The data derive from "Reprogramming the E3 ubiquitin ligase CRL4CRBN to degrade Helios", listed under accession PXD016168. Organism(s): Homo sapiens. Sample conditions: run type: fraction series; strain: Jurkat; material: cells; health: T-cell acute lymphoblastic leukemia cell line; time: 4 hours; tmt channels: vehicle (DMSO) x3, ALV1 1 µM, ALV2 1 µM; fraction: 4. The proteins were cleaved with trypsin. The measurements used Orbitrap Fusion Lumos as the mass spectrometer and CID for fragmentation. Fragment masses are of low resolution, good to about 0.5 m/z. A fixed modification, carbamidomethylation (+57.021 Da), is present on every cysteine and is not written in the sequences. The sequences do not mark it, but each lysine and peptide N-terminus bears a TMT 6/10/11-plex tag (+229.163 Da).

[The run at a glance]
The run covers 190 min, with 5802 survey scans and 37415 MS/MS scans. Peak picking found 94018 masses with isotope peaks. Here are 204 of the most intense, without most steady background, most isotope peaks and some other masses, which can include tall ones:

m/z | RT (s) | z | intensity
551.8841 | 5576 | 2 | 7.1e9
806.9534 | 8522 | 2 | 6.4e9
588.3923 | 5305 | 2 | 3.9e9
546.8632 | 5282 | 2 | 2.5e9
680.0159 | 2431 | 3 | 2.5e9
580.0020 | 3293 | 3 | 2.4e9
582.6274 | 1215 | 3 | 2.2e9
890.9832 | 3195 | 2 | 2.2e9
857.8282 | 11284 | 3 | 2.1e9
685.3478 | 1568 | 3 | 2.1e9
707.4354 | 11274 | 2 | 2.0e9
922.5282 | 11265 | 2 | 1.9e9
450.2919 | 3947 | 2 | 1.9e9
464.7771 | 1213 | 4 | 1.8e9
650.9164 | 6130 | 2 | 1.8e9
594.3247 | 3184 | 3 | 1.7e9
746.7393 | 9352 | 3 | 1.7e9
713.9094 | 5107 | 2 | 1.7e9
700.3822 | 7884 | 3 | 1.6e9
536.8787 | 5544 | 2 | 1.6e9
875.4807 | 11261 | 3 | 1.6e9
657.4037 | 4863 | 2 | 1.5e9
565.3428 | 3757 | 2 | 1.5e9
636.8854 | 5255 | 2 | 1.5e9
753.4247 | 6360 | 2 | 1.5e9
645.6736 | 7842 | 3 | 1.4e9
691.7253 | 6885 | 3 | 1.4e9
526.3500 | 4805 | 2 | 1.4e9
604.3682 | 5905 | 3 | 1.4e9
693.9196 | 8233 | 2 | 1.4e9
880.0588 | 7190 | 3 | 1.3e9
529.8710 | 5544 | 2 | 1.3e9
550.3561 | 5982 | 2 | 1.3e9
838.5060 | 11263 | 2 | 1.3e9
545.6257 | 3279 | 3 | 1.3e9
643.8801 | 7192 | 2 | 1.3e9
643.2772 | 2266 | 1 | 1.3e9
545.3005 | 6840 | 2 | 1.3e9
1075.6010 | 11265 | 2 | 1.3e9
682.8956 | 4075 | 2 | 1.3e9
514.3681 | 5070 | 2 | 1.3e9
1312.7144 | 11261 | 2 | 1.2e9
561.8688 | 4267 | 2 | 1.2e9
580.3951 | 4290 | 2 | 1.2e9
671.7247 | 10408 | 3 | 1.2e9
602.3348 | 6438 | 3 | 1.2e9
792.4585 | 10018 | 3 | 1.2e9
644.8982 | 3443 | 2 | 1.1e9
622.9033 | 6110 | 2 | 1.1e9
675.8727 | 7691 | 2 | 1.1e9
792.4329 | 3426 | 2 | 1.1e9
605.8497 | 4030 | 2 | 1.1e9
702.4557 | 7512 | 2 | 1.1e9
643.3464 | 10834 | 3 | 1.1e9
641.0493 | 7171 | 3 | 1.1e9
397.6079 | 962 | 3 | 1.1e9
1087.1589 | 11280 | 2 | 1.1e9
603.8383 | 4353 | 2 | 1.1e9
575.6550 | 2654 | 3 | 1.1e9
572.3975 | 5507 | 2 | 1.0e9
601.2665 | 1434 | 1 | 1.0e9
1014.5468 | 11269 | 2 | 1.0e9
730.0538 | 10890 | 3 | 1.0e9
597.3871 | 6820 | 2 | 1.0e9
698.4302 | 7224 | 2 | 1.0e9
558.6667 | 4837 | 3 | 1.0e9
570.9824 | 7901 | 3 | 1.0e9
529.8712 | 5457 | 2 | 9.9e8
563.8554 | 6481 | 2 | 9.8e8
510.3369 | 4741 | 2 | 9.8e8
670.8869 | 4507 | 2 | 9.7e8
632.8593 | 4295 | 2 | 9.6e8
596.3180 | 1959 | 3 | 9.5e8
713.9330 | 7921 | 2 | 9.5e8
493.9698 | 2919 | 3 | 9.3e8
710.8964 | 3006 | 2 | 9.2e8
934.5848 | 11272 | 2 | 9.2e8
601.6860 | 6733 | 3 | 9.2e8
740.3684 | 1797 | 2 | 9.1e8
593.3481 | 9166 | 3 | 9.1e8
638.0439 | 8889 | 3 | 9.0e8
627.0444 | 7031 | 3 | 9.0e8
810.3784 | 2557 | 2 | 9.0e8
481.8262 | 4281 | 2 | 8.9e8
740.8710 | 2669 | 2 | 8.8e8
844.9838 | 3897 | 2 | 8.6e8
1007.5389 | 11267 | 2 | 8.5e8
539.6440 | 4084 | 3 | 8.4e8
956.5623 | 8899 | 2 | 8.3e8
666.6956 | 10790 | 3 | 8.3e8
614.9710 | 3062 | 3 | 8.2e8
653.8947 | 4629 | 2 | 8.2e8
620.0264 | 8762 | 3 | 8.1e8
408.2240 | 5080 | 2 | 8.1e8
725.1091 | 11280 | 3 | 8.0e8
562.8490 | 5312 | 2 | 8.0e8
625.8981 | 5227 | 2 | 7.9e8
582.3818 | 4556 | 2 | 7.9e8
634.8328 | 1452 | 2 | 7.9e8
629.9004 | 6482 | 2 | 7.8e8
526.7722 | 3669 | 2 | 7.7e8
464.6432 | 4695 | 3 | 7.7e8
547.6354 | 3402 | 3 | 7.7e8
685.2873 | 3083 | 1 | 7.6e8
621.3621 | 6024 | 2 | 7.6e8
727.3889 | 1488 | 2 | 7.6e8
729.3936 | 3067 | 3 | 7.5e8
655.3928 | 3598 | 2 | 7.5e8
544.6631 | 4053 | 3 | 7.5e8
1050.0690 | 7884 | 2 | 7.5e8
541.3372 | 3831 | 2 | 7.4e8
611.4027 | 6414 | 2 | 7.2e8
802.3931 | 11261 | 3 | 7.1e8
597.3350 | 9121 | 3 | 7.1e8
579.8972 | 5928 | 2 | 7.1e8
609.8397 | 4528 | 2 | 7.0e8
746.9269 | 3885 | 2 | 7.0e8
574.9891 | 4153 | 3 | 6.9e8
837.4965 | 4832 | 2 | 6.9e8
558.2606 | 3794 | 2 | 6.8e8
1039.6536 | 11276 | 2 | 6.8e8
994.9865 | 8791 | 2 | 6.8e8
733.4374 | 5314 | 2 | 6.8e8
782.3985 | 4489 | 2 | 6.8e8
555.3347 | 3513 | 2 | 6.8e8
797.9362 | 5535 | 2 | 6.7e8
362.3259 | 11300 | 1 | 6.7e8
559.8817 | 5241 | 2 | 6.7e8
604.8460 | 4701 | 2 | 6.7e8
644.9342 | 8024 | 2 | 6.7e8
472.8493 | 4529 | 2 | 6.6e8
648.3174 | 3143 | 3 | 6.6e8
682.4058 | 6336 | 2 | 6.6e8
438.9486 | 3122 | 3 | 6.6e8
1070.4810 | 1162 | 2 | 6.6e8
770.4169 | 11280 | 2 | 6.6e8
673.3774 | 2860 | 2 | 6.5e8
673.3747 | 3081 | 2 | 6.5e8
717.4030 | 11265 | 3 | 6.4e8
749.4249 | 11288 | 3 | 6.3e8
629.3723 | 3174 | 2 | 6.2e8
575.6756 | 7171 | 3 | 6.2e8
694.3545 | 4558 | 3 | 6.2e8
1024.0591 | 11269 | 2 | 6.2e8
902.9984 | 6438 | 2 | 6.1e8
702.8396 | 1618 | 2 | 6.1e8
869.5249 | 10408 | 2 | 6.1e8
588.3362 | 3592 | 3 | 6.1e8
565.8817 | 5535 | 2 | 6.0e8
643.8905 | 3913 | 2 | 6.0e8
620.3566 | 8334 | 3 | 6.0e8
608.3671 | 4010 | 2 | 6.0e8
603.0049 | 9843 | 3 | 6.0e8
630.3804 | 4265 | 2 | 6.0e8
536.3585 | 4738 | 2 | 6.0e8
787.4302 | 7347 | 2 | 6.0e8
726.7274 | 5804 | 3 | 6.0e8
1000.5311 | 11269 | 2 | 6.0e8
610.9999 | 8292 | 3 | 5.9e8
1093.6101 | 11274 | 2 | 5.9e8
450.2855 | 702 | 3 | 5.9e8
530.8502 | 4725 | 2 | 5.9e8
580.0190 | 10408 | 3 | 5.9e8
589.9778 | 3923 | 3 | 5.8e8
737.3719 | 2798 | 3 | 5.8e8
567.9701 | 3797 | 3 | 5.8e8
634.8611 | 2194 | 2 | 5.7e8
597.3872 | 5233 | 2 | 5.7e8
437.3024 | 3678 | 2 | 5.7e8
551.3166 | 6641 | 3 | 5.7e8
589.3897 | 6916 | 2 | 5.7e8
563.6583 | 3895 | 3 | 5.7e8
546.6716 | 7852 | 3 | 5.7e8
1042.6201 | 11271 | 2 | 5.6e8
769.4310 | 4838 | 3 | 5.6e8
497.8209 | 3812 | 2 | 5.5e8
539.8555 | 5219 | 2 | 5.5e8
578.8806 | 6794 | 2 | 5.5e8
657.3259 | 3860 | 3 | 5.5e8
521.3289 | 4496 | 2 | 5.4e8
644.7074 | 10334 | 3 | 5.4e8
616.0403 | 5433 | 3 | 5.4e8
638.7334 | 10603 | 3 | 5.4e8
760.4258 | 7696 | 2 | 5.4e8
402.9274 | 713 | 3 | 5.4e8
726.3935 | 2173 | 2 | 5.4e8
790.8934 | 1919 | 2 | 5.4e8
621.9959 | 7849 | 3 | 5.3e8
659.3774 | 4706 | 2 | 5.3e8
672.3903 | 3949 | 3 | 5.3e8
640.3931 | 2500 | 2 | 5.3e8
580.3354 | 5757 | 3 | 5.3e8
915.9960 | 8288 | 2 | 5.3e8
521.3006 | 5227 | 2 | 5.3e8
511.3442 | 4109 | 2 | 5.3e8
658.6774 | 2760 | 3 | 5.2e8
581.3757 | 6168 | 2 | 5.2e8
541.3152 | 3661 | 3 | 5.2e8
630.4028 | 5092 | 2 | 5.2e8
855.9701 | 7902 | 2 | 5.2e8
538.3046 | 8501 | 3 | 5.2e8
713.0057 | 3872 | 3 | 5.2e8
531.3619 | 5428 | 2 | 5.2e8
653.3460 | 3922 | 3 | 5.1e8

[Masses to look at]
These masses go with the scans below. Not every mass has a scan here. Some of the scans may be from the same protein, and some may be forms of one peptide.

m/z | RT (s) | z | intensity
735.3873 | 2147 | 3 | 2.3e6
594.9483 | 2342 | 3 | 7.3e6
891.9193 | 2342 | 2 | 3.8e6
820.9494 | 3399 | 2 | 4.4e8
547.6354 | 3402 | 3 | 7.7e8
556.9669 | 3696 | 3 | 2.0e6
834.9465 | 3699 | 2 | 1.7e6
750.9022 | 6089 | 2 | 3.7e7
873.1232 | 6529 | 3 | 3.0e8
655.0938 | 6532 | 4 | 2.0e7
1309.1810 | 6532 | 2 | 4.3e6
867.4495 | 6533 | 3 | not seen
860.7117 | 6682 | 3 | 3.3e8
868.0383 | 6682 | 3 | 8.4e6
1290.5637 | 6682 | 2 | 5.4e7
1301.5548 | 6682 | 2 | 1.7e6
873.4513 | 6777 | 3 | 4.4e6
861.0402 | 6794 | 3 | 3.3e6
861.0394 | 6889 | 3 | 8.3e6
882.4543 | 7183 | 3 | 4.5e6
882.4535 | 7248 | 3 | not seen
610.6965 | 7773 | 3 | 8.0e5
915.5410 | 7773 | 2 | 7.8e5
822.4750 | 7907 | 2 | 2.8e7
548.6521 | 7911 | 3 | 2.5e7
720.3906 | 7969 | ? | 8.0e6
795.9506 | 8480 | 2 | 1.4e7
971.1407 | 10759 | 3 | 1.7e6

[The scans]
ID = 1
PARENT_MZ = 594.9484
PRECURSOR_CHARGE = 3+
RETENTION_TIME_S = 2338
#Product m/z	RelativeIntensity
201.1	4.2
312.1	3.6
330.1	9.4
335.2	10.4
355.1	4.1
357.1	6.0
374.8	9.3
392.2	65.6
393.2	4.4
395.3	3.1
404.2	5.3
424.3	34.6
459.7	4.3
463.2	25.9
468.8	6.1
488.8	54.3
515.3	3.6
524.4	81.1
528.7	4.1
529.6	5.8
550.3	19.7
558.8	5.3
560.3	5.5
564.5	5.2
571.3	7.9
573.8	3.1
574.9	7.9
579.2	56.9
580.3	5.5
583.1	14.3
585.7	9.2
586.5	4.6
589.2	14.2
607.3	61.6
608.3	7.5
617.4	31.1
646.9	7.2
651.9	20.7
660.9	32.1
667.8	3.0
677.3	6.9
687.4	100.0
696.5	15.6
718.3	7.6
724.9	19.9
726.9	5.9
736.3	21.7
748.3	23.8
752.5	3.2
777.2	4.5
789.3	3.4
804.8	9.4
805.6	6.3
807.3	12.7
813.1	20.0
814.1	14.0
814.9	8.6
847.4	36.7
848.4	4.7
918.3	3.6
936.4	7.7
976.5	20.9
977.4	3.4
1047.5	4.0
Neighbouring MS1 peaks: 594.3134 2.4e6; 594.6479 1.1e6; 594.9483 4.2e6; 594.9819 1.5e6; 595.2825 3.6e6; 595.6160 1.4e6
Sequence: NGFEAVEAEGSAGCR, probability 99%
Marked peaks: {"y2": 335.2, "y3": 392.2, "y4": 463.2, "y5": 550.3, "y6": 607.3, "y7": 736.3, "y8": 807.3, "y8++": 404.2, "y9": 936.4, "y9++": 468.8, "b4": 677.3, "b5": 748.3, "b5++": 374.8, "b6": 847.4, "b6++": 424.3, "b7": 976.5, "b7++": 488.8, "b8": 1047.5, "b8++": 524.4, "b10++": 617.4, "b11++": 660.9, "b12++": 696.5, "b13++": 724.9, "b14++": 804.8, "y8-H2O": 789.3, "b8-H2O++": 515.3, "b11-H2O++": 651.9, "b12-H2O++": 687.4, "y3 13C": 393.2, "b6 13C": 848.4, "b7 13C": 977.4}

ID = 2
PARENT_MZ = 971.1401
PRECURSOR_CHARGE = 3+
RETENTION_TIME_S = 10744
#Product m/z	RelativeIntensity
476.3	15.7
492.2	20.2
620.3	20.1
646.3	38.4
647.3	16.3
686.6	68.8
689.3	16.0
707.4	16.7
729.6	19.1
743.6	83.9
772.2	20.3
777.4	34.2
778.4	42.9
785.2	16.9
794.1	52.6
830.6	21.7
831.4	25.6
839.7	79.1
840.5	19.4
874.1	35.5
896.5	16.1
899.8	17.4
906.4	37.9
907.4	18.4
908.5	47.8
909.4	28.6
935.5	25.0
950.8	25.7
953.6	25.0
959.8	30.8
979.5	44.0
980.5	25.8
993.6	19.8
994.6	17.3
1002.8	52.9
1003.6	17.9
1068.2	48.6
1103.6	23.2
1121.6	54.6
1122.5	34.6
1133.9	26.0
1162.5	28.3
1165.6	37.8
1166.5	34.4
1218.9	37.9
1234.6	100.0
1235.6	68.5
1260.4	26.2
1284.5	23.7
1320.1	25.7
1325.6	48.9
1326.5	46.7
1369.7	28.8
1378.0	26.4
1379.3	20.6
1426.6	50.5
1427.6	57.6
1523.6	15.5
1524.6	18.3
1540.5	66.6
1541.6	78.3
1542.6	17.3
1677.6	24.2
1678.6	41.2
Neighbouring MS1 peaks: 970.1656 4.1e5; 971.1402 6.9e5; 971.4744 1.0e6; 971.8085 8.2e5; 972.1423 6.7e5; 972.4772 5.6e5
Sequence: no peptide assigned

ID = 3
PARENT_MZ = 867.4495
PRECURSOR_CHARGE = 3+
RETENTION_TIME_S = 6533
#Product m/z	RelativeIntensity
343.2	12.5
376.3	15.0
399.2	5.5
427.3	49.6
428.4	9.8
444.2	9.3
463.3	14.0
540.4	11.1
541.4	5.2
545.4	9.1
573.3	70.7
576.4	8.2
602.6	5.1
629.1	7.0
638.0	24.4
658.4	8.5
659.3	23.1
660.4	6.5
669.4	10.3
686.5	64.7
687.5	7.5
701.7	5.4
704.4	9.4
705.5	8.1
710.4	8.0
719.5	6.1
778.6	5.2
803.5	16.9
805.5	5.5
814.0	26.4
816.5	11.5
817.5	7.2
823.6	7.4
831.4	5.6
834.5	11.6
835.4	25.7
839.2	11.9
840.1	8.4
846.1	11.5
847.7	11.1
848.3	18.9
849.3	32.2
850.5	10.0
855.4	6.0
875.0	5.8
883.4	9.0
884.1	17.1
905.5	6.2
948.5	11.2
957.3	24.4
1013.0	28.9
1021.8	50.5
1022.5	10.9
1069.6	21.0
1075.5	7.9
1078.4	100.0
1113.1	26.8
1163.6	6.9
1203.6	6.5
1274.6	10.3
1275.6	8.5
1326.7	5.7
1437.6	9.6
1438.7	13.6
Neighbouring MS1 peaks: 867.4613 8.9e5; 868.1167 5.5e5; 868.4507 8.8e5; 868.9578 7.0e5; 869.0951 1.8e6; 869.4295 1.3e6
Sequence: QTTVSNSQQAYQ[Ammonia-loss]EAFEISK, probability 65%; else other, probability 35%
Marked peaks: {"y1": 376.3, "y2": 463.3, "y3": 576.4, "y8": 1163.6, "y9": 1326.7, "b4": 659.3, "b8": 1075.5, "b9": 1203.6, "b9++": 602.6, "b10": 1274.6, "b10++": 638.0, "b11": 1437.6, "b11++": 719.5, "b13++": 839.2, "b14++": 875.0, "b15++": 948.5, "b16++": 1013.0, "b17++": 1069.6, "y5-H2O": 834.5, "y5-NH3": 835.4, "y6-H2O": 905.5, "b11-H2O++": 710.4, "b18++ or y18-H2O++": 1113.1, "b4 13C": 660.4, "b10 13C": 1275.6}

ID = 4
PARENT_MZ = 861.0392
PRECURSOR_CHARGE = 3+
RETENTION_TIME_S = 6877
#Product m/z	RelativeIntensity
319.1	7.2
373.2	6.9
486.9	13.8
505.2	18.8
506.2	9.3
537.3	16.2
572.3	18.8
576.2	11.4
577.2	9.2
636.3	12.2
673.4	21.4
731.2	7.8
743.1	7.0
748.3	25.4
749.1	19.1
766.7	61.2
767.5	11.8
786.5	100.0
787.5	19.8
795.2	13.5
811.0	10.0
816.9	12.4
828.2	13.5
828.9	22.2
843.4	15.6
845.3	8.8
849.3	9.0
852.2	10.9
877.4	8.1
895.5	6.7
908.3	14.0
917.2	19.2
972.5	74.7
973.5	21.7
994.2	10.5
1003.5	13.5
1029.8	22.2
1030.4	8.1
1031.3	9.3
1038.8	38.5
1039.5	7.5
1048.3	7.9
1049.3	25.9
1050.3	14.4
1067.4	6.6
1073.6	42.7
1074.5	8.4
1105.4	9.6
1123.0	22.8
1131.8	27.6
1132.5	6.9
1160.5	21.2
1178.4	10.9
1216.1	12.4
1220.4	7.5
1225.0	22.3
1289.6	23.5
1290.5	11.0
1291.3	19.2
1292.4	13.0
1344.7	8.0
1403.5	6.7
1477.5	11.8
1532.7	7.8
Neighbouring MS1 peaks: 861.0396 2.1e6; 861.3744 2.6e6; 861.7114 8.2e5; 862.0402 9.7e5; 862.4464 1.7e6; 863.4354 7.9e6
Sequence: DNLTLWTSENQ[Deamidated]GDEGDAGEGEN, probability 60%; else DNLTLWTSEN[Deamidated]QGDEGDAGEGEN, probability 40%
Marked peaks (best match): {"y3": 319.1, "y5": 505.2, "y6": 576.2, "y8": 748.3, "y9": 877.4, "y11": 1049.3, "y12": 1178.4, "b3": 572.3, "b4": 673.4, "b5": 786.5, "b6": 972.5, "b6++": 486.9, "b7": 1073.6, "b9": 1289.6, "b11": 1532.7, "b11++": 766.7, "b16++": 1003.5, "b17++": 1038.8, "b18++": 1067.4, "b21++": 1225.0, "y8-NH3": 731.2, "b19-H2O++": 1123.0, "b21-H2O++": 1216.1, "b20++ or b8": 1160.5, "b5 13C": 787.5, "b6 13C": 973.5, "y11 13C": 1050.3, "b7 13C": 1074.5, "b9 13C": 1290.5}

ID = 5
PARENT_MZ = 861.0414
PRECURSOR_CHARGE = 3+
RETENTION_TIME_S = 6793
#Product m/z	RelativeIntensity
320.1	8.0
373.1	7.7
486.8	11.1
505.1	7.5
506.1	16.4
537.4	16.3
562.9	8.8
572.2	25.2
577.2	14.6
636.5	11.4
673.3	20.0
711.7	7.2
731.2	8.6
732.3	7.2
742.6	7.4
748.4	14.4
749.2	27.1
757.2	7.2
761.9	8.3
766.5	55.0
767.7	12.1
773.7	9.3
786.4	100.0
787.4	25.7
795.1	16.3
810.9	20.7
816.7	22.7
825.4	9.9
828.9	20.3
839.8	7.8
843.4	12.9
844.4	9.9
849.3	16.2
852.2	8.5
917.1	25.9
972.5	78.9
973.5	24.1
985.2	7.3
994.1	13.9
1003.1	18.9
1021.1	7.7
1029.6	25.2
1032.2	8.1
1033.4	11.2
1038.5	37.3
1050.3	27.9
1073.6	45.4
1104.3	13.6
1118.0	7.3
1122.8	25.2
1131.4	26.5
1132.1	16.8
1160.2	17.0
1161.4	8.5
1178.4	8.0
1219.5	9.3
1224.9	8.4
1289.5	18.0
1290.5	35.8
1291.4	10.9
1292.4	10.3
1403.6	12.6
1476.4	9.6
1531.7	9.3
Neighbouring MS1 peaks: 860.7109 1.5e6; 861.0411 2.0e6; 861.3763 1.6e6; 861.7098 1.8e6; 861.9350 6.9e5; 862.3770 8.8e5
Sequence: DNLTLWTSENQGDEGDAGEGEN[Deamidated], probability 85%; else other, probability 15%
Marked peaks: {"y3": 320.1, "y5": 506.1, "y6": 577.2, "y8": 749.2, "y11": 1050.3, "y12": 1178.4, "b3": 572.2, "b4": 673.3, "b5": 786.4, "b6": 972.5, "b7": 1073.6, "b9": 1289.5, "b10": 1403.6, "b11": 1531.7, "b11++": 766.5, "b12++": 795.1, "b14++": 917.1, "b16++": 1003.1, "b17++": 1038.5, "b19++": 1131.4, "b20++": 1160.2, "y8-H2O": 731.2, "b11-H2O++": 757.2, "b13-H2O++": 843.4, "b16-H2O++": 994.1, "b17-H2O++": 1029.6, "b5 13C": 787.4, "b6 13C": 973.5}

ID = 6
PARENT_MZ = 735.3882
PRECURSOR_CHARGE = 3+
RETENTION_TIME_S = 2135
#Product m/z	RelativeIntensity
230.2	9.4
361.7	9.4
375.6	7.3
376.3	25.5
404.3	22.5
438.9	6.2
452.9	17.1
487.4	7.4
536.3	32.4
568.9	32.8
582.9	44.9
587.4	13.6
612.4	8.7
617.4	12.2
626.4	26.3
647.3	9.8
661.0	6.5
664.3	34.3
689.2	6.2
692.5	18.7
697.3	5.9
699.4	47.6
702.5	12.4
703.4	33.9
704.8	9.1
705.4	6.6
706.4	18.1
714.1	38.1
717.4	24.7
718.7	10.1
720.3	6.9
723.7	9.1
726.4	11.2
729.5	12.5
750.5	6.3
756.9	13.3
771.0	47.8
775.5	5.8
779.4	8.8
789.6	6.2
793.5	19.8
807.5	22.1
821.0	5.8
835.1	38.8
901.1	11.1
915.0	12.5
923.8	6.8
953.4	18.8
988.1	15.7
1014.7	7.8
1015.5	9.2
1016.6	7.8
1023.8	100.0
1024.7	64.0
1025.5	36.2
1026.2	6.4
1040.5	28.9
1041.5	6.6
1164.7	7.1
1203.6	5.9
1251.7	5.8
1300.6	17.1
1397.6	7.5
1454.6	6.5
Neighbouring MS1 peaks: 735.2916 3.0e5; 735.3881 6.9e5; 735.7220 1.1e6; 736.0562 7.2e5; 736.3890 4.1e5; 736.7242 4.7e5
Sequence: KYGPPYSCEQCK, probability 99%
Marked peaks: {"y1": 376.3, "y2": 536.3, "y3": 664.3, "y4": 793.5, "y5": 953.4, "y6": 1040.5, "y7": 1203.6, "y8": 1300.6, "y9": 1397.6, "y9++": 699.4, "y10": 1454.6, "b1": 587.4, "b2": 750.5, "b3": 807.5, "b3++": 404.3, "b4++": 452.9, "b6": 1164.7, "b6++": 582.9, "b7": 1251.7, "b7++": 626.4, "b8++": 706.4, "b9++": 771.0, "b10++": 835.1, "b11++": 915.0, "y3-NH3": 647.3, "y4-H2O": 775.5, "b3-H2O": 789.6, "b7-H2O++": 617.4, "b8-H2O++": 697.3, "a3": 779.4, "precursor-H2O+++": 729.5, "y6 13C": 1041.5}

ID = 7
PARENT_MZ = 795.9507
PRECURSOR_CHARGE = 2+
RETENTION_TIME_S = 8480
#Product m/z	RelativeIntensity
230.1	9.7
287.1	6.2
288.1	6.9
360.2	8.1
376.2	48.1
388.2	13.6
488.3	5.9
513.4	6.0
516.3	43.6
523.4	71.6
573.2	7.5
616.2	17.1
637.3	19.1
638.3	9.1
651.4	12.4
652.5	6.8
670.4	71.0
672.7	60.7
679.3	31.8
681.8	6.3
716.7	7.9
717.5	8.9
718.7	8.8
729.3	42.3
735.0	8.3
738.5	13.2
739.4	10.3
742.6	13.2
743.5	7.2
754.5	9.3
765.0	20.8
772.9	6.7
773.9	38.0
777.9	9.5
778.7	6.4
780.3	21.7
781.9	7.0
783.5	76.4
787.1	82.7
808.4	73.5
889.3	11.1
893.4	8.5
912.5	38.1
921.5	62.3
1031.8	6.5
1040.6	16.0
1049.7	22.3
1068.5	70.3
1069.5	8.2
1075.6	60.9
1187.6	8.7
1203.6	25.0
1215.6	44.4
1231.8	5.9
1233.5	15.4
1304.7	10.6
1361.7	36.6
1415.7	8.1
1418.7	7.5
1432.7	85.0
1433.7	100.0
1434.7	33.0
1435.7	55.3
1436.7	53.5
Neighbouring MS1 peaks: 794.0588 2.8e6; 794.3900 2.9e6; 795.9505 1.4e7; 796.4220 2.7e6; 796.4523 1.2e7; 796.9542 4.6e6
Sequence: GTQYELFFK, probability 99%
Marked peaks: {"y1": 376.2, "y2": 523.4, "y3": 670.4, "y4": 783.5, "y5": 912.5, "y6": 1075.6, "y7": 1203.6, "y8": 1304.7, "b1": 287.1, "b2": 388.2, "b3": 516.3, "b4": 679.3, "b5": 808.4, "b6": 921.5, "b7": 1068.5, "b8": 1215.6, "a2": 360.2, "a3": 488.3, "a4": 651.4, "a6": 893.4, "a8": 1187.6, "precursor-H2O++": 787.1, "b7 13C": 1069.5}

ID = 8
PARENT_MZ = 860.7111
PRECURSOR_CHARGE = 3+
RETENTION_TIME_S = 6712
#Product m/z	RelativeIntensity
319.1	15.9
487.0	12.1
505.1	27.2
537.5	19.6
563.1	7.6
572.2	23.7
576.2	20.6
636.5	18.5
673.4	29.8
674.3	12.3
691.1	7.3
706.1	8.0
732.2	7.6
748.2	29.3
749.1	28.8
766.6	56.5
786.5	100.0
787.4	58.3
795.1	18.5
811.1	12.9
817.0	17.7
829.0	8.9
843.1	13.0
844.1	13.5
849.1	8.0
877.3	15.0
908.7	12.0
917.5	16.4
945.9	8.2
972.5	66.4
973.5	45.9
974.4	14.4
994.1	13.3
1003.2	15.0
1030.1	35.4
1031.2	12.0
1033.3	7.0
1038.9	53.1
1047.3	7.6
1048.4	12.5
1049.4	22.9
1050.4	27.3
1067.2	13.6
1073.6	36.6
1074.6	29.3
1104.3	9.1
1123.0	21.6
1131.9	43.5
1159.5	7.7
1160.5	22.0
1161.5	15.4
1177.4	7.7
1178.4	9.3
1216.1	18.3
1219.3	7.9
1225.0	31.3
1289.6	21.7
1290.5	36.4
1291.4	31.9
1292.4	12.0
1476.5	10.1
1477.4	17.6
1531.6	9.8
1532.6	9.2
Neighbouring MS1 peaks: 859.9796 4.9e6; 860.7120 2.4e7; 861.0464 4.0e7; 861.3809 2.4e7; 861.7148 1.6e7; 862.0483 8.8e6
Against scan 5, the neutral mass is about 0.99 Da lighter. Recurring here: scan 5's b6, b7, b9, b11, b11++, b12++, b16++ and b17++.
Sequence: DNLTLWTSENQGDEGDAGEGEN, probability 99%
Marked peaks: {"y3": 319.1, "y5": 505.1, "y6": 576.2, "y7": 691.1, "y8": 748.2, "y9": 877.3, "y11": 1049.4, "y12": 1177.4, "b3": 572.2, "b4": 673.4, "b5": 786.5, "b6": 972.5, "b7": 1073.6, "b9": 1289.6, "b11": 1531.6, "b11++": 766.6, "b12++": 795.1, "b15++": 945.9, "b16++": 1003.2, "b17++": 1038.9, "b18++": 1067.2, "b19++": 1131.9, "b21++": 1225.0, "b16-H2O++": 994.1, "b20++ or b8": 1160.5, "b4 13C": 674.3, "b5 13C": 787.4, "b6 13C": 973.5, "b7 13C": 1074.6, "b11 13C": 1532.6}

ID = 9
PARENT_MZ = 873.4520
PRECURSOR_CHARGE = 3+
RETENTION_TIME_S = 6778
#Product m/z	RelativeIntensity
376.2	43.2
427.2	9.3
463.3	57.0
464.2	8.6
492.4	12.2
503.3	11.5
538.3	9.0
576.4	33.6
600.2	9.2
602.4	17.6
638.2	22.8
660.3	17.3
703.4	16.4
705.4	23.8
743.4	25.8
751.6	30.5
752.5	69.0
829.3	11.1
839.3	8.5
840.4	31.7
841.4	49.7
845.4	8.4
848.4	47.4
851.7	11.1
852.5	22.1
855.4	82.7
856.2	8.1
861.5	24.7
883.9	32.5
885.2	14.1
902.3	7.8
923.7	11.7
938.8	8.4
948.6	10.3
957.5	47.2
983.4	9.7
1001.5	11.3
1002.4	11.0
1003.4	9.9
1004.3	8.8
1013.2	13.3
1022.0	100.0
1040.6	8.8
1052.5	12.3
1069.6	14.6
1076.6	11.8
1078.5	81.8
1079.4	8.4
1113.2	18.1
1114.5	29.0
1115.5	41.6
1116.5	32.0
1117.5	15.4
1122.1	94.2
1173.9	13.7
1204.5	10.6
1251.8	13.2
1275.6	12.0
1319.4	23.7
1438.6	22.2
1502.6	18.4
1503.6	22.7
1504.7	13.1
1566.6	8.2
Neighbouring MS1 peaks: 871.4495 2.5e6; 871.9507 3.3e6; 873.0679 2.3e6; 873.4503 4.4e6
Sequence: Q[Deamidated]TTVSNSQQAYQEAFEISK, probability 65%; else QTTVSN[Deamidated]SQQAYQEAFEISK, probability 30%
Marked peaks (best match): {"y1": 376.2, "y2": 463.3, "y3": 576.4, "y4": 705.4, "y5": 852.5, "y7": 1052.5, "b4": 660.3, "b6": 861.5, "b8": 1076.6, "b9": 1204.5, "b10": 1275.6, "b10++": 638.2, "b11": 1438.6, "b12": 1566.6, "b13++": 848.4, "b14++": 883.9, "b15++": 957.5, "b16++": 1022.0, "b17++": 1078.5, "b18++": 1122.1, "b16-H2O++": 1013.2, "b17-H2O++": 1069.6, "b18-H2O++": 1113.2, "b15-H2O++ or b7": 948.6, "y2 13C": 464.2}

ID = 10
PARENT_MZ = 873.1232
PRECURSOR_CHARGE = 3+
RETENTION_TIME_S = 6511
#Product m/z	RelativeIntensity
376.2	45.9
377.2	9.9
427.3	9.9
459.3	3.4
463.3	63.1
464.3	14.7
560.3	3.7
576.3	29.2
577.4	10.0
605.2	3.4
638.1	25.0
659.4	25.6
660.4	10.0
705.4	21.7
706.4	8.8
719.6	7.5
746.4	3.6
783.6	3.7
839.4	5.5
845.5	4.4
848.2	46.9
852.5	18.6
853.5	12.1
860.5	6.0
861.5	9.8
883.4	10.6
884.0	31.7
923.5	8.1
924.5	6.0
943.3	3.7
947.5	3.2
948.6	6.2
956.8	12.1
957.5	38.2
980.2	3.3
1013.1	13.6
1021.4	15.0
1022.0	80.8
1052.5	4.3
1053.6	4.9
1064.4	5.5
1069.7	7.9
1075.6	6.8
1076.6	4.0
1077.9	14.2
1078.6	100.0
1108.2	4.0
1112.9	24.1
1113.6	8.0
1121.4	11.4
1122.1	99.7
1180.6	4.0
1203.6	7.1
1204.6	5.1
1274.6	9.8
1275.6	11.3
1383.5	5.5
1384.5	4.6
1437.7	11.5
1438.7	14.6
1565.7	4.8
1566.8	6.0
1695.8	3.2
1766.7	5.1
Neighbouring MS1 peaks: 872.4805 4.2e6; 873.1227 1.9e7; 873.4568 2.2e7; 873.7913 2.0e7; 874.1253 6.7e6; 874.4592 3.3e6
Sequence: QTTVSNSQQAYQEAFEISK, probability 99%
Marked peaks: {"y1": 376.2, "y2": 463.3, "y3": 576.3, "y4": 705.4, "y5": 852.5, "y5++": 427.3, "y6": 923.5, "y7": 1052.5, "y8": 1180.6, "y15++": 980.2, "b2": 459.3, "b3": 560.3, "b4": 659.4, "b5": 746.4, "b6": 860.5, "b7": 947.5, "b8": 1075.6, "b9": 1203.6, "b10": 1274.6, "b10++": 638.1, "b11": 1437.7, "b11++": 719.6, "b12": 1565.7, "b12++": 783.6, "b13++": 848.2, "b14++": 883.4, "b15++": 956.8, "b16++": 1021.4, "b17++": 1077.9, "b18++": 1121.4, "y1 13C": 377.2, "y2 13C": 464.3, "y3 13C": 577.4, "b4 13C": 660.4, "y4 13C": 706.4, "y5 13C": 853.5, "y6 13C": 924.5, "b8 13C": 1076.6, "b9 13C": 1204.6}

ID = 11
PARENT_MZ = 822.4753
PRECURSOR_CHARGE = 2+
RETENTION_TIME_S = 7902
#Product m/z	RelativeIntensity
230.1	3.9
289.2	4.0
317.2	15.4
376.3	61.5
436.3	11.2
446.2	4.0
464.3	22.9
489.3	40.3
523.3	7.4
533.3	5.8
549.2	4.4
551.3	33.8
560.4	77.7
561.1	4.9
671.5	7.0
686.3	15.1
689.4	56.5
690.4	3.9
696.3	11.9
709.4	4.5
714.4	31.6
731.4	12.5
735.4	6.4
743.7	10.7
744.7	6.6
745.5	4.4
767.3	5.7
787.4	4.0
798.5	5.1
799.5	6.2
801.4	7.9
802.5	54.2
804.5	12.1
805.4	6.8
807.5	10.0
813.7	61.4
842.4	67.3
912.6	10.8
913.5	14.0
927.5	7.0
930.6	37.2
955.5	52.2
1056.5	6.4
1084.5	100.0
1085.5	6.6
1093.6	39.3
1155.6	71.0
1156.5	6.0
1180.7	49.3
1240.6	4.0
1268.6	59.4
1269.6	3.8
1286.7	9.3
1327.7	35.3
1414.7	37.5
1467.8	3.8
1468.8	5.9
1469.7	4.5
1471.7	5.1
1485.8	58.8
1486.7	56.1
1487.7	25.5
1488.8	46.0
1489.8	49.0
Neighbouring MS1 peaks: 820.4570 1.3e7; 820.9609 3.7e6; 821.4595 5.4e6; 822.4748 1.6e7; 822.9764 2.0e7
Sequence: SFSYQLEALK, probability 99%
Marked peaks: {"y1": 376.3, "y2": 489.3, "y3": 560.4, "y4": 689.4, "y5": 802.5, "y6": 930.6, "y7": 1093.6, "y8": 1180.7, "y9": 1327.7, "b1": 317.2, "b2": 464.3, "b3": 551.3, "b4": 714.4, "b5": 842.4, "b6": 955.5, "b7": 1084.5, "b8": 1155.6, "b9": 1268.6, "y4-H2O": 671.5, "y6-H2O": 912.6, "y6-NH3": 913.5, "b2-H2O": 446.2, "b3-H2O": 533.3, "b4-H2O": 696.3, "a1": 289.2, "a2": 436.3, "a3": 523.3, "a4": 686.3, "a6": 927.5, "a7": 1056.5, "a9": 1240.6, "precursor-H2O++": 813.7, "y4 13C": 690.4, "b7 13C": 1085.5, "b8 13C": 1156.5, "b9 13C": 1269.6}

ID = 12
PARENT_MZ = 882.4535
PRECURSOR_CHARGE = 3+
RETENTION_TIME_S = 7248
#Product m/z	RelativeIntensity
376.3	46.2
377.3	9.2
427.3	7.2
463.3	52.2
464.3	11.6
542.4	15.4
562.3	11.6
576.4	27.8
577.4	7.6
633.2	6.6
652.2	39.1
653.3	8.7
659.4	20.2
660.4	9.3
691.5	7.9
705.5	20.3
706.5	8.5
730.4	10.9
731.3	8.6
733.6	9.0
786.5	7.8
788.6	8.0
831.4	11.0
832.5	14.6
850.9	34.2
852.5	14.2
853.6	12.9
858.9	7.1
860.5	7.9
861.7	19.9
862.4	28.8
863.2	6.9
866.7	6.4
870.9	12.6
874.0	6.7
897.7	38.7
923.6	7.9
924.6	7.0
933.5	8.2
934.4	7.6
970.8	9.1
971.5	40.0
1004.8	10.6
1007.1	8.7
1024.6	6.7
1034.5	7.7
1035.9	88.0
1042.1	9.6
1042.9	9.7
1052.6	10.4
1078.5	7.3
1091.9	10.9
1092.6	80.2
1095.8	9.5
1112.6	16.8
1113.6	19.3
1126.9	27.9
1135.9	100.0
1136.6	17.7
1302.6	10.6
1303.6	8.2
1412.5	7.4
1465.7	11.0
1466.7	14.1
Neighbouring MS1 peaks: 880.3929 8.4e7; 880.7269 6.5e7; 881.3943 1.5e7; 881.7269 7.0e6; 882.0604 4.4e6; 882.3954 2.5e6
Compared with scan 10, the neutral mass is about 27.99 Da heavier. The peaks in common include that scan's b6, y1, y2, y3, y4, y5, y6 and y7. Shifted by that mass, divided by the ion's charge: that scan's b10 to 1302.6, b10++ to 652.2, b11 to 1465.7, b11++ to 733.6, b13++ to 862.4.
Sequence: QTTVSNS[Formyl]QQAYQEAFEISK, probability 60%; else QTTVS[Formyl]NSQQAYQEAFEISK, probability 20%; else other, probability 20%
Marked peaks (best match): {"y1": 376.3, "y2": 463.3, "y3": 576.4, "y4": 705.5, "y5": 852.5, "y6": 923.6, "y7": 1052.6, "b4": 659.4, "b6": 860.5, "b10": 1302.6, "b10++": 652.2, "b11": 1465.7, "b11++": 733.6, "b13++": 862.4, "b14++": 897.7, "b16++": 1035.9, "b17++": 1091.9, "b18++": 1135.9, "b3-H2O": 542.4, "b12-H2O++": 788.6, "a6": 832.5, "y1 13C": 377.3, "y2 13C": 464.3, "y3 13C": 577.4, "b4 13C": 660.4, "y4 13C": 706.5, "b10 13C": 1303.6}

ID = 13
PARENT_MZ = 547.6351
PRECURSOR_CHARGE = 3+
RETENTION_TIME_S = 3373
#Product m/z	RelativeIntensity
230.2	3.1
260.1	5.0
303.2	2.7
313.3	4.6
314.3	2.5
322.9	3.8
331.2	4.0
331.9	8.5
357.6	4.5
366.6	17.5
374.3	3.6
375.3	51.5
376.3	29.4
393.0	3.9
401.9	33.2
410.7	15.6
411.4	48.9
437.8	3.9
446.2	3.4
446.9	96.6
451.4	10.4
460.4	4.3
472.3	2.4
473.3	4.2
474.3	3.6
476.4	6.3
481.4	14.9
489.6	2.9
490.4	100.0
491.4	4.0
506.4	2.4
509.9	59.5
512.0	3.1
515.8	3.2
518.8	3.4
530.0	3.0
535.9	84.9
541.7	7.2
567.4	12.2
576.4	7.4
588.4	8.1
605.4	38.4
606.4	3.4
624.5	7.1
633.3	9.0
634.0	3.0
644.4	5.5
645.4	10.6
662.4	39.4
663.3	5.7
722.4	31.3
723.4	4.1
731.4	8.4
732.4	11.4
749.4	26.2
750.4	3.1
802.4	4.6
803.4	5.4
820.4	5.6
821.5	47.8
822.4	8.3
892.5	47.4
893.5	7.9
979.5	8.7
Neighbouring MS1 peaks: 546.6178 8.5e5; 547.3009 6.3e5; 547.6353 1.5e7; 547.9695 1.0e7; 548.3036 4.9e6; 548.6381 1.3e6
Sequence: YLSEVASGDNK, probability 99%
Marked peaks: {"y1": 376.3, "y2": 490.4, "y3": 605.4, "y3++": 303.2, "y4": 662.4, "y4++": 331.9, "y5": 749.4, "y5++": 375.3, "y6": 820.4, "y6++": 410.7, "y7++": 460.4, "b2": 506.4, "b4": 722.4, "b5": 821.5, "b6": 892.5, "b6++": 446.9, "b7": 979.5, "b8++": 518.8, "b10++": 633.3, "y2-H2O": 472.3, "y2-NH3": 473.3, "y3-NH3": 588.4, "y4-H2O": 644.4, "y4-NH3": 645.4, "y5-H2O": 731.4, "y5-NH3": 732.4, "y6-H2O": 802.4, "y7-H2O++": 451.4, "b6-H2O++": 437.8, "b7-H2O++": 481.4, "b8-H2O++": 509.9, "b9-H2O++": 567.4, "y2 13C": 491.4, "y3 13C": 606.4, "y4 13C": 663.3, "b4 13C": 723.4, "y5 13C": 750.4, "b5 13C": 822.4, "b6 13C": 893.5}

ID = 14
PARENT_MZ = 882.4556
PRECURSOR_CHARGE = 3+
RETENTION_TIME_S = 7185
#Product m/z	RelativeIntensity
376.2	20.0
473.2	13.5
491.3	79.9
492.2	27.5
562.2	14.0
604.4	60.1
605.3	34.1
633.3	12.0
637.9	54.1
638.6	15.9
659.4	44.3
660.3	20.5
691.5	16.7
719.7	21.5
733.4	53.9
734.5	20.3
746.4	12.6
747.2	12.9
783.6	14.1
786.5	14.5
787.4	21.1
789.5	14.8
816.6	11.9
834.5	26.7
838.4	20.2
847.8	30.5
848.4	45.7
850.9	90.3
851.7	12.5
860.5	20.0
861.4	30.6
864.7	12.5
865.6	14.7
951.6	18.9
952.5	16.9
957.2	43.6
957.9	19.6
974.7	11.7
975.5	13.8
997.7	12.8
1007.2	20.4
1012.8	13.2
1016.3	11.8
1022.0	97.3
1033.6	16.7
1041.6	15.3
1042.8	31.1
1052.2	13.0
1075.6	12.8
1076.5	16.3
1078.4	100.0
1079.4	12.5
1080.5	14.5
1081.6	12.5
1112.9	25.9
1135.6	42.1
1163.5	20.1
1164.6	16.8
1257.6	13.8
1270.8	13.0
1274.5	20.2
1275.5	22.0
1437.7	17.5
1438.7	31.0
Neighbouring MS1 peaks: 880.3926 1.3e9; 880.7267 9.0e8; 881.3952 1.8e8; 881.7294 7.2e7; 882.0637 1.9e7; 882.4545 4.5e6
Compared with scan 10, the neutral mass is about 28.00 Da heavier. The peaks in common include that scan's b10, b10++, b11, b11++, b12++, b13++, b15++ and y1. Moved by the same mass, divided by the ion's charge: that scan's b18++ to 1135.6, y2 to 491.3, y3 to 604.4, y4 to 733.4, y6 to 951.6.
Sequence: QTTVSNSQQAYQEAFEIS[Formyl]K, probability 90%
Marked peaks: {"y1": 376.2, "y2": 491.3, "y3": 604.4, "y4": 733.4, "y6": 951.6, "y7": 1080.5, "b4": 659.4, "b5": 746.4, "b6": 860.5, "b8": 1075.6, "b10": 1274.5, "b10++": 637.9, "b11": 1437.7, "b11++": 719.7, "b12++": 783.6, "b13++": 847.8, "b15++": 957.2, "b16++": 1022.0, "b17++": 1078.4, "b18++": 1135.6, "y2-H2O": 473.2, "y2 13C": 492.2, "b4 13C": 660.3, "y4 13C": 734.5, "y7 13C": 1081.6}

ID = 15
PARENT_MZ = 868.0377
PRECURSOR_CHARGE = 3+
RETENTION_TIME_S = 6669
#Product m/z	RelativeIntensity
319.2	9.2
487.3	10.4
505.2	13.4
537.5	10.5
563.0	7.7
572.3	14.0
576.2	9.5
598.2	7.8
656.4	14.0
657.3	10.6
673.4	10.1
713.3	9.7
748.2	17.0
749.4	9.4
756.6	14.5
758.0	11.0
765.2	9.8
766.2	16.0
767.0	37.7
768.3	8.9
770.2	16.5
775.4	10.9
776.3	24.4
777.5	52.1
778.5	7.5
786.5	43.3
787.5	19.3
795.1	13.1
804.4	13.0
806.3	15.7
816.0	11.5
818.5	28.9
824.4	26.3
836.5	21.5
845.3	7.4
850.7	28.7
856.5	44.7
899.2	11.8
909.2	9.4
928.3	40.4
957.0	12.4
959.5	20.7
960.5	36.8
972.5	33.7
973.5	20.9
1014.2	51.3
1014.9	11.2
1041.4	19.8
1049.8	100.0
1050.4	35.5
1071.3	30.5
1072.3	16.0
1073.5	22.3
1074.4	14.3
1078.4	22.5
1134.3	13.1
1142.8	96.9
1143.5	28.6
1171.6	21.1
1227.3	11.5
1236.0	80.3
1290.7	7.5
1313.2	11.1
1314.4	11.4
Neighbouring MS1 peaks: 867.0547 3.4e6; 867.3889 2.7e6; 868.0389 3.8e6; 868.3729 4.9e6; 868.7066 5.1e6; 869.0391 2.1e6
Against scan 8, this peptide measures about 21.98 Da heavier. Recurring here: that scan's b6, b7, b11++, b12++, y3, y5, y6 and y8. Shifted by that mass, divided by the ion's charge: that scan's b17++ to 1049.8, b19++ to 1142.8, b21++ to 1236.0, y9 to 899.2, y11 to 1071.3.
Sequence: DNLTLWTSENQGDEGDAGEGEN with a sodium ion in place of a proton (+21.982 Da); the site is not settled, probability 90%
Marked peaks: {"y3": 319.2, "y5": 505.2, "y6": 576.2, "y8": 748.2, "y9": 899.2, "y10": 1014.2, "y11": 1071.3, "y13": 1313.2, "b3": 572.3, "b4": 673.4, "b5": 786.5, "b6": 972.5, "b7": 1073.5, "b11++": 766.2, "b12++": 795.1, "b14++": 928.3, "b17++": 1049.8, "b19++": 1142.8, "b21++": 1236.0, "b5-H2O": 768.3, "b8-NH3": 1143.5, "y8 13C": 749.4, "b5 13C": 787.5, "b6 13C": 973.5, "y11 13C": 1072.3, "b7 13C": 1074.4, "y13 13C": 1314.4}

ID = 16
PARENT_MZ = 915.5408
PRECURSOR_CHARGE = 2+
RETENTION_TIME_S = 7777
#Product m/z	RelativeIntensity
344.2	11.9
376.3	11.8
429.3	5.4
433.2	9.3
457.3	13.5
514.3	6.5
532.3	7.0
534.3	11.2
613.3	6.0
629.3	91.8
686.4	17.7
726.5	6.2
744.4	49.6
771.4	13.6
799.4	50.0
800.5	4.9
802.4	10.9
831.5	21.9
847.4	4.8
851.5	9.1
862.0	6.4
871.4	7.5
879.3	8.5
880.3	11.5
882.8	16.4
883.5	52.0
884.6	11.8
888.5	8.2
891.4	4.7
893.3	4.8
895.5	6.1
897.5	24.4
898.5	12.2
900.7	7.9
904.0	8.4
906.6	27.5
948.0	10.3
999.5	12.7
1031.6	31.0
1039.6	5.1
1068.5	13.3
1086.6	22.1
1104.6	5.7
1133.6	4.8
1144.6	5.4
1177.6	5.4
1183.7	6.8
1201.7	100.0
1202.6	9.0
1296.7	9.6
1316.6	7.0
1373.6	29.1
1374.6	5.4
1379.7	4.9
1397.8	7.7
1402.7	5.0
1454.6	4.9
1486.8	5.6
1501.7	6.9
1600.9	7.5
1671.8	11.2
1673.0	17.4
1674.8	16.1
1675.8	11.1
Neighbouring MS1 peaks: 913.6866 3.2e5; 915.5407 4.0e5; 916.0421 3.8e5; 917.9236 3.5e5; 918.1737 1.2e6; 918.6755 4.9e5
Sequence: NIGN[Deamidated]GIISSPLTGK, probability 99%
Marked peaks: {"y1": 376.3, "y2": 433.2, "y3": 534.3, "y5": 744.4, "y6": 831.5, "y8": 1031.6, "y9": 1144.6, "y10": 1201.7, "y12": 1373.6, "y13": 1486.8, "b1": 344.2, "b2": 457.3, "b3": 514.3, "b4": 629.3, "b5": 686.4, "b6": 799.4, "b8": 999.5, "b9": 1086.6, "b11": 1296.7, "b12": 1397.8, "y5-H2O": 726.5, "b7-NH3": 895.5, "b9-H2O": 1068.5, "b12-H2O": 1379.7, "a2": 429.3, "a6": 771.4, "precursor-H2O++": 906.6, "b6 13C": 800.5, "y10 13C": 1202.6, "y12 13C": 1374.6}

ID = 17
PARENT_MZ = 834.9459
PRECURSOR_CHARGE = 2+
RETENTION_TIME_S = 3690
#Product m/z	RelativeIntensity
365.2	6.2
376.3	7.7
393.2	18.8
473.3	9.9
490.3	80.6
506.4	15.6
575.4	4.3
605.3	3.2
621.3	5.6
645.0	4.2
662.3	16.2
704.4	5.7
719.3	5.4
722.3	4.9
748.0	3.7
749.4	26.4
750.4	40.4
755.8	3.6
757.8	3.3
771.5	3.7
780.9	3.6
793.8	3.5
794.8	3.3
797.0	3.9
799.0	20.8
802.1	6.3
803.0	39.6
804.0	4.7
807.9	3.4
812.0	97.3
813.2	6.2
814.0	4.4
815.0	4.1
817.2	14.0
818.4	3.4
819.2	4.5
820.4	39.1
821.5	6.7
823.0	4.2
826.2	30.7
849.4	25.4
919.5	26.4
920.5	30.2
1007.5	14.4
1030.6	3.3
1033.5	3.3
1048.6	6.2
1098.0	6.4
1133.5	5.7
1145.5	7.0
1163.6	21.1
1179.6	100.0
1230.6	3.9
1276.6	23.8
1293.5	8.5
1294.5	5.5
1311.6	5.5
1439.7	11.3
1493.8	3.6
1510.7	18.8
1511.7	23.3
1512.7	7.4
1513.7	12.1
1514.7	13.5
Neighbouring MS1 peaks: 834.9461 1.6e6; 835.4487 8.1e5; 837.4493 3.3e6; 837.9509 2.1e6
Relative to scan 13, the neutral mass is about 27.99 Da heavier. The peaks in common include scan 13's b2, y1, y2, y3, y4, y5 and y6. Moved by the same mass: scan 13's b4 to 750.4, b5 to 849.4, b6 to 920.5, b7 to 1007.5.
Sequence: YLS[Formyl]EVASGDNK, probability 90%
Marked peaks: {"y1": 376.3, "y2": 490.3, "y3": 605.3, "y4": 662.3, "y5": 749.4, "y6": 820.4, "y7": 919.5, "y8": 1048.6, "y9": 1163.6, "y10": 1276.6, "b1": 393.2, "b2": 506.4, "b3": 621.3, "b4": 750.4, "b5": 849.4, "b6": 920.5, "b7": 1007.5, "b9": 1179.6, "b10": 1293.5, "y2-NH3": 473.3, "y8-H2O": 1030.6, "y9-H2O": 1145.5, "a1": 365.2, "a4": 722.3, "precursor-H2O++": 826.2, "b10 13C": 1294.5}

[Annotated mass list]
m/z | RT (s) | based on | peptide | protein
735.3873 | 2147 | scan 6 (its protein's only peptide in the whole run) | KYGPPYSCEQCK | FAM76A (rests on one peptide)
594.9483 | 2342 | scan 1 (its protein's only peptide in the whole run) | NGFEAVEAEGSAGCR | ZCCHC4 (rests on one peptide)
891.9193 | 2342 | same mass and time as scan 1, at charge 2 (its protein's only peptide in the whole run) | NGFEAVEAEGSAGCR | ZCCHC4 (rests on one peptide)
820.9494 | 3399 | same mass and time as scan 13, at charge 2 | YLSEVASGDNK | YWHAB
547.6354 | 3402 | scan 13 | YLSEVASGDNK | YWHAB
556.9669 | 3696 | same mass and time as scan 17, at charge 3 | YLS[Formyl]EVASGDNK | YWHAB
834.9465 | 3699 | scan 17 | YLS[Formyl]EVASGDNK | YWHAB
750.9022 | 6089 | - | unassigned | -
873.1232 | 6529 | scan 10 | QTTVSNSQQAYQEAFEISK | YWHAB
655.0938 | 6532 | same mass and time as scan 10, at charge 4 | QTTVSNSQQAYQEAFEISK | YWHAB
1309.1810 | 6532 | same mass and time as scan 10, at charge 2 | QTTVSNSQQAYQEAFEISK | YWHAB
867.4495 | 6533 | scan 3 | QTTVSNSQQAYQ[Ammonia-loss]EAFEISK (uncertain) | YWHAB, if the peptide is right
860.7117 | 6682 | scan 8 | DNLTLWTSENQGDEGDAGEGEN | YWHAB
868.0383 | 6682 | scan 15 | DNLTLWTSENQGDEGDAGEGEN, carrying a sodium ion in place of a proton (+21.982 Da) at an undetermined site | YWHAB
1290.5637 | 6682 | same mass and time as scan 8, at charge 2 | DNLTLWTSENQGDEGDAGEGEN | YWHAB
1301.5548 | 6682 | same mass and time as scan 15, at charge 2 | DNLTLWTSENQGDEGDAGEGEN with a sodium ion in place of a proton (+21.982 Da) (unlocalised) | YWHAB
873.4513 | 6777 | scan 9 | Q[Deamidated]TTVSNSQQAYQEAFEISK (site uncertain) | YWHAB
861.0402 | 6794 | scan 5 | DNLTLWTSENQGDEGDAGEGEN[Deamidated] | YWHAB
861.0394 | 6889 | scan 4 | DNLTLWTSENQ[Deamidated]GDEGDAGEGEN (site uncertain) | YWHAB
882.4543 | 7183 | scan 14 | QTTVSNSQQAYQEAFEIS[Formyl]K | YWHAB
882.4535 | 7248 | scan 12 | QTTVSNS[Formyl]QQAYQEAFEISK (site uncertain) | YWHAB
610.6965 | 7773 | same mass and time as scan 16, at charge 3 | NIGN[Deamidated]GIISSPLTGK | USP36
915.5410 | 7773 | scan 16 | NIGN[Deamidated]GIISSPLTGK | USP36
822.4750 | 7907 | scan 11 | SFSYQLEALK | USP36
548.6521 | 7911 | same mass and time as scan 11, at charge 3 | SFSYQLEALK | USP36
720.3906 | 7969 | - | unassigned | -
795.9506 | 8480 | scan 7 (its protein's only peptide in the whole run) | GTQYELFFK | CSGALNACT2 (rests on one peptide)
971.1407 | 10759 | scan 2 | unassigned | -

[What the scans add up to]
- Scans 4, 5, 8, 9, 10, 12, 13, 14, 15 and 17: 3 peptides of 14-3-3 protein beta/alpha (YWHAB, P31946). These scans cover residues 130-159 and 225-246 of its 246 residues. Scan 3 may belong here too.
- Scans 11 and 16: 2 peptides of Ubiquitin carboxyl-terminal hydrolase 36 (USP36, Q9P275). These scans cover residues 48-57 and 456-469 of its 1123 residues.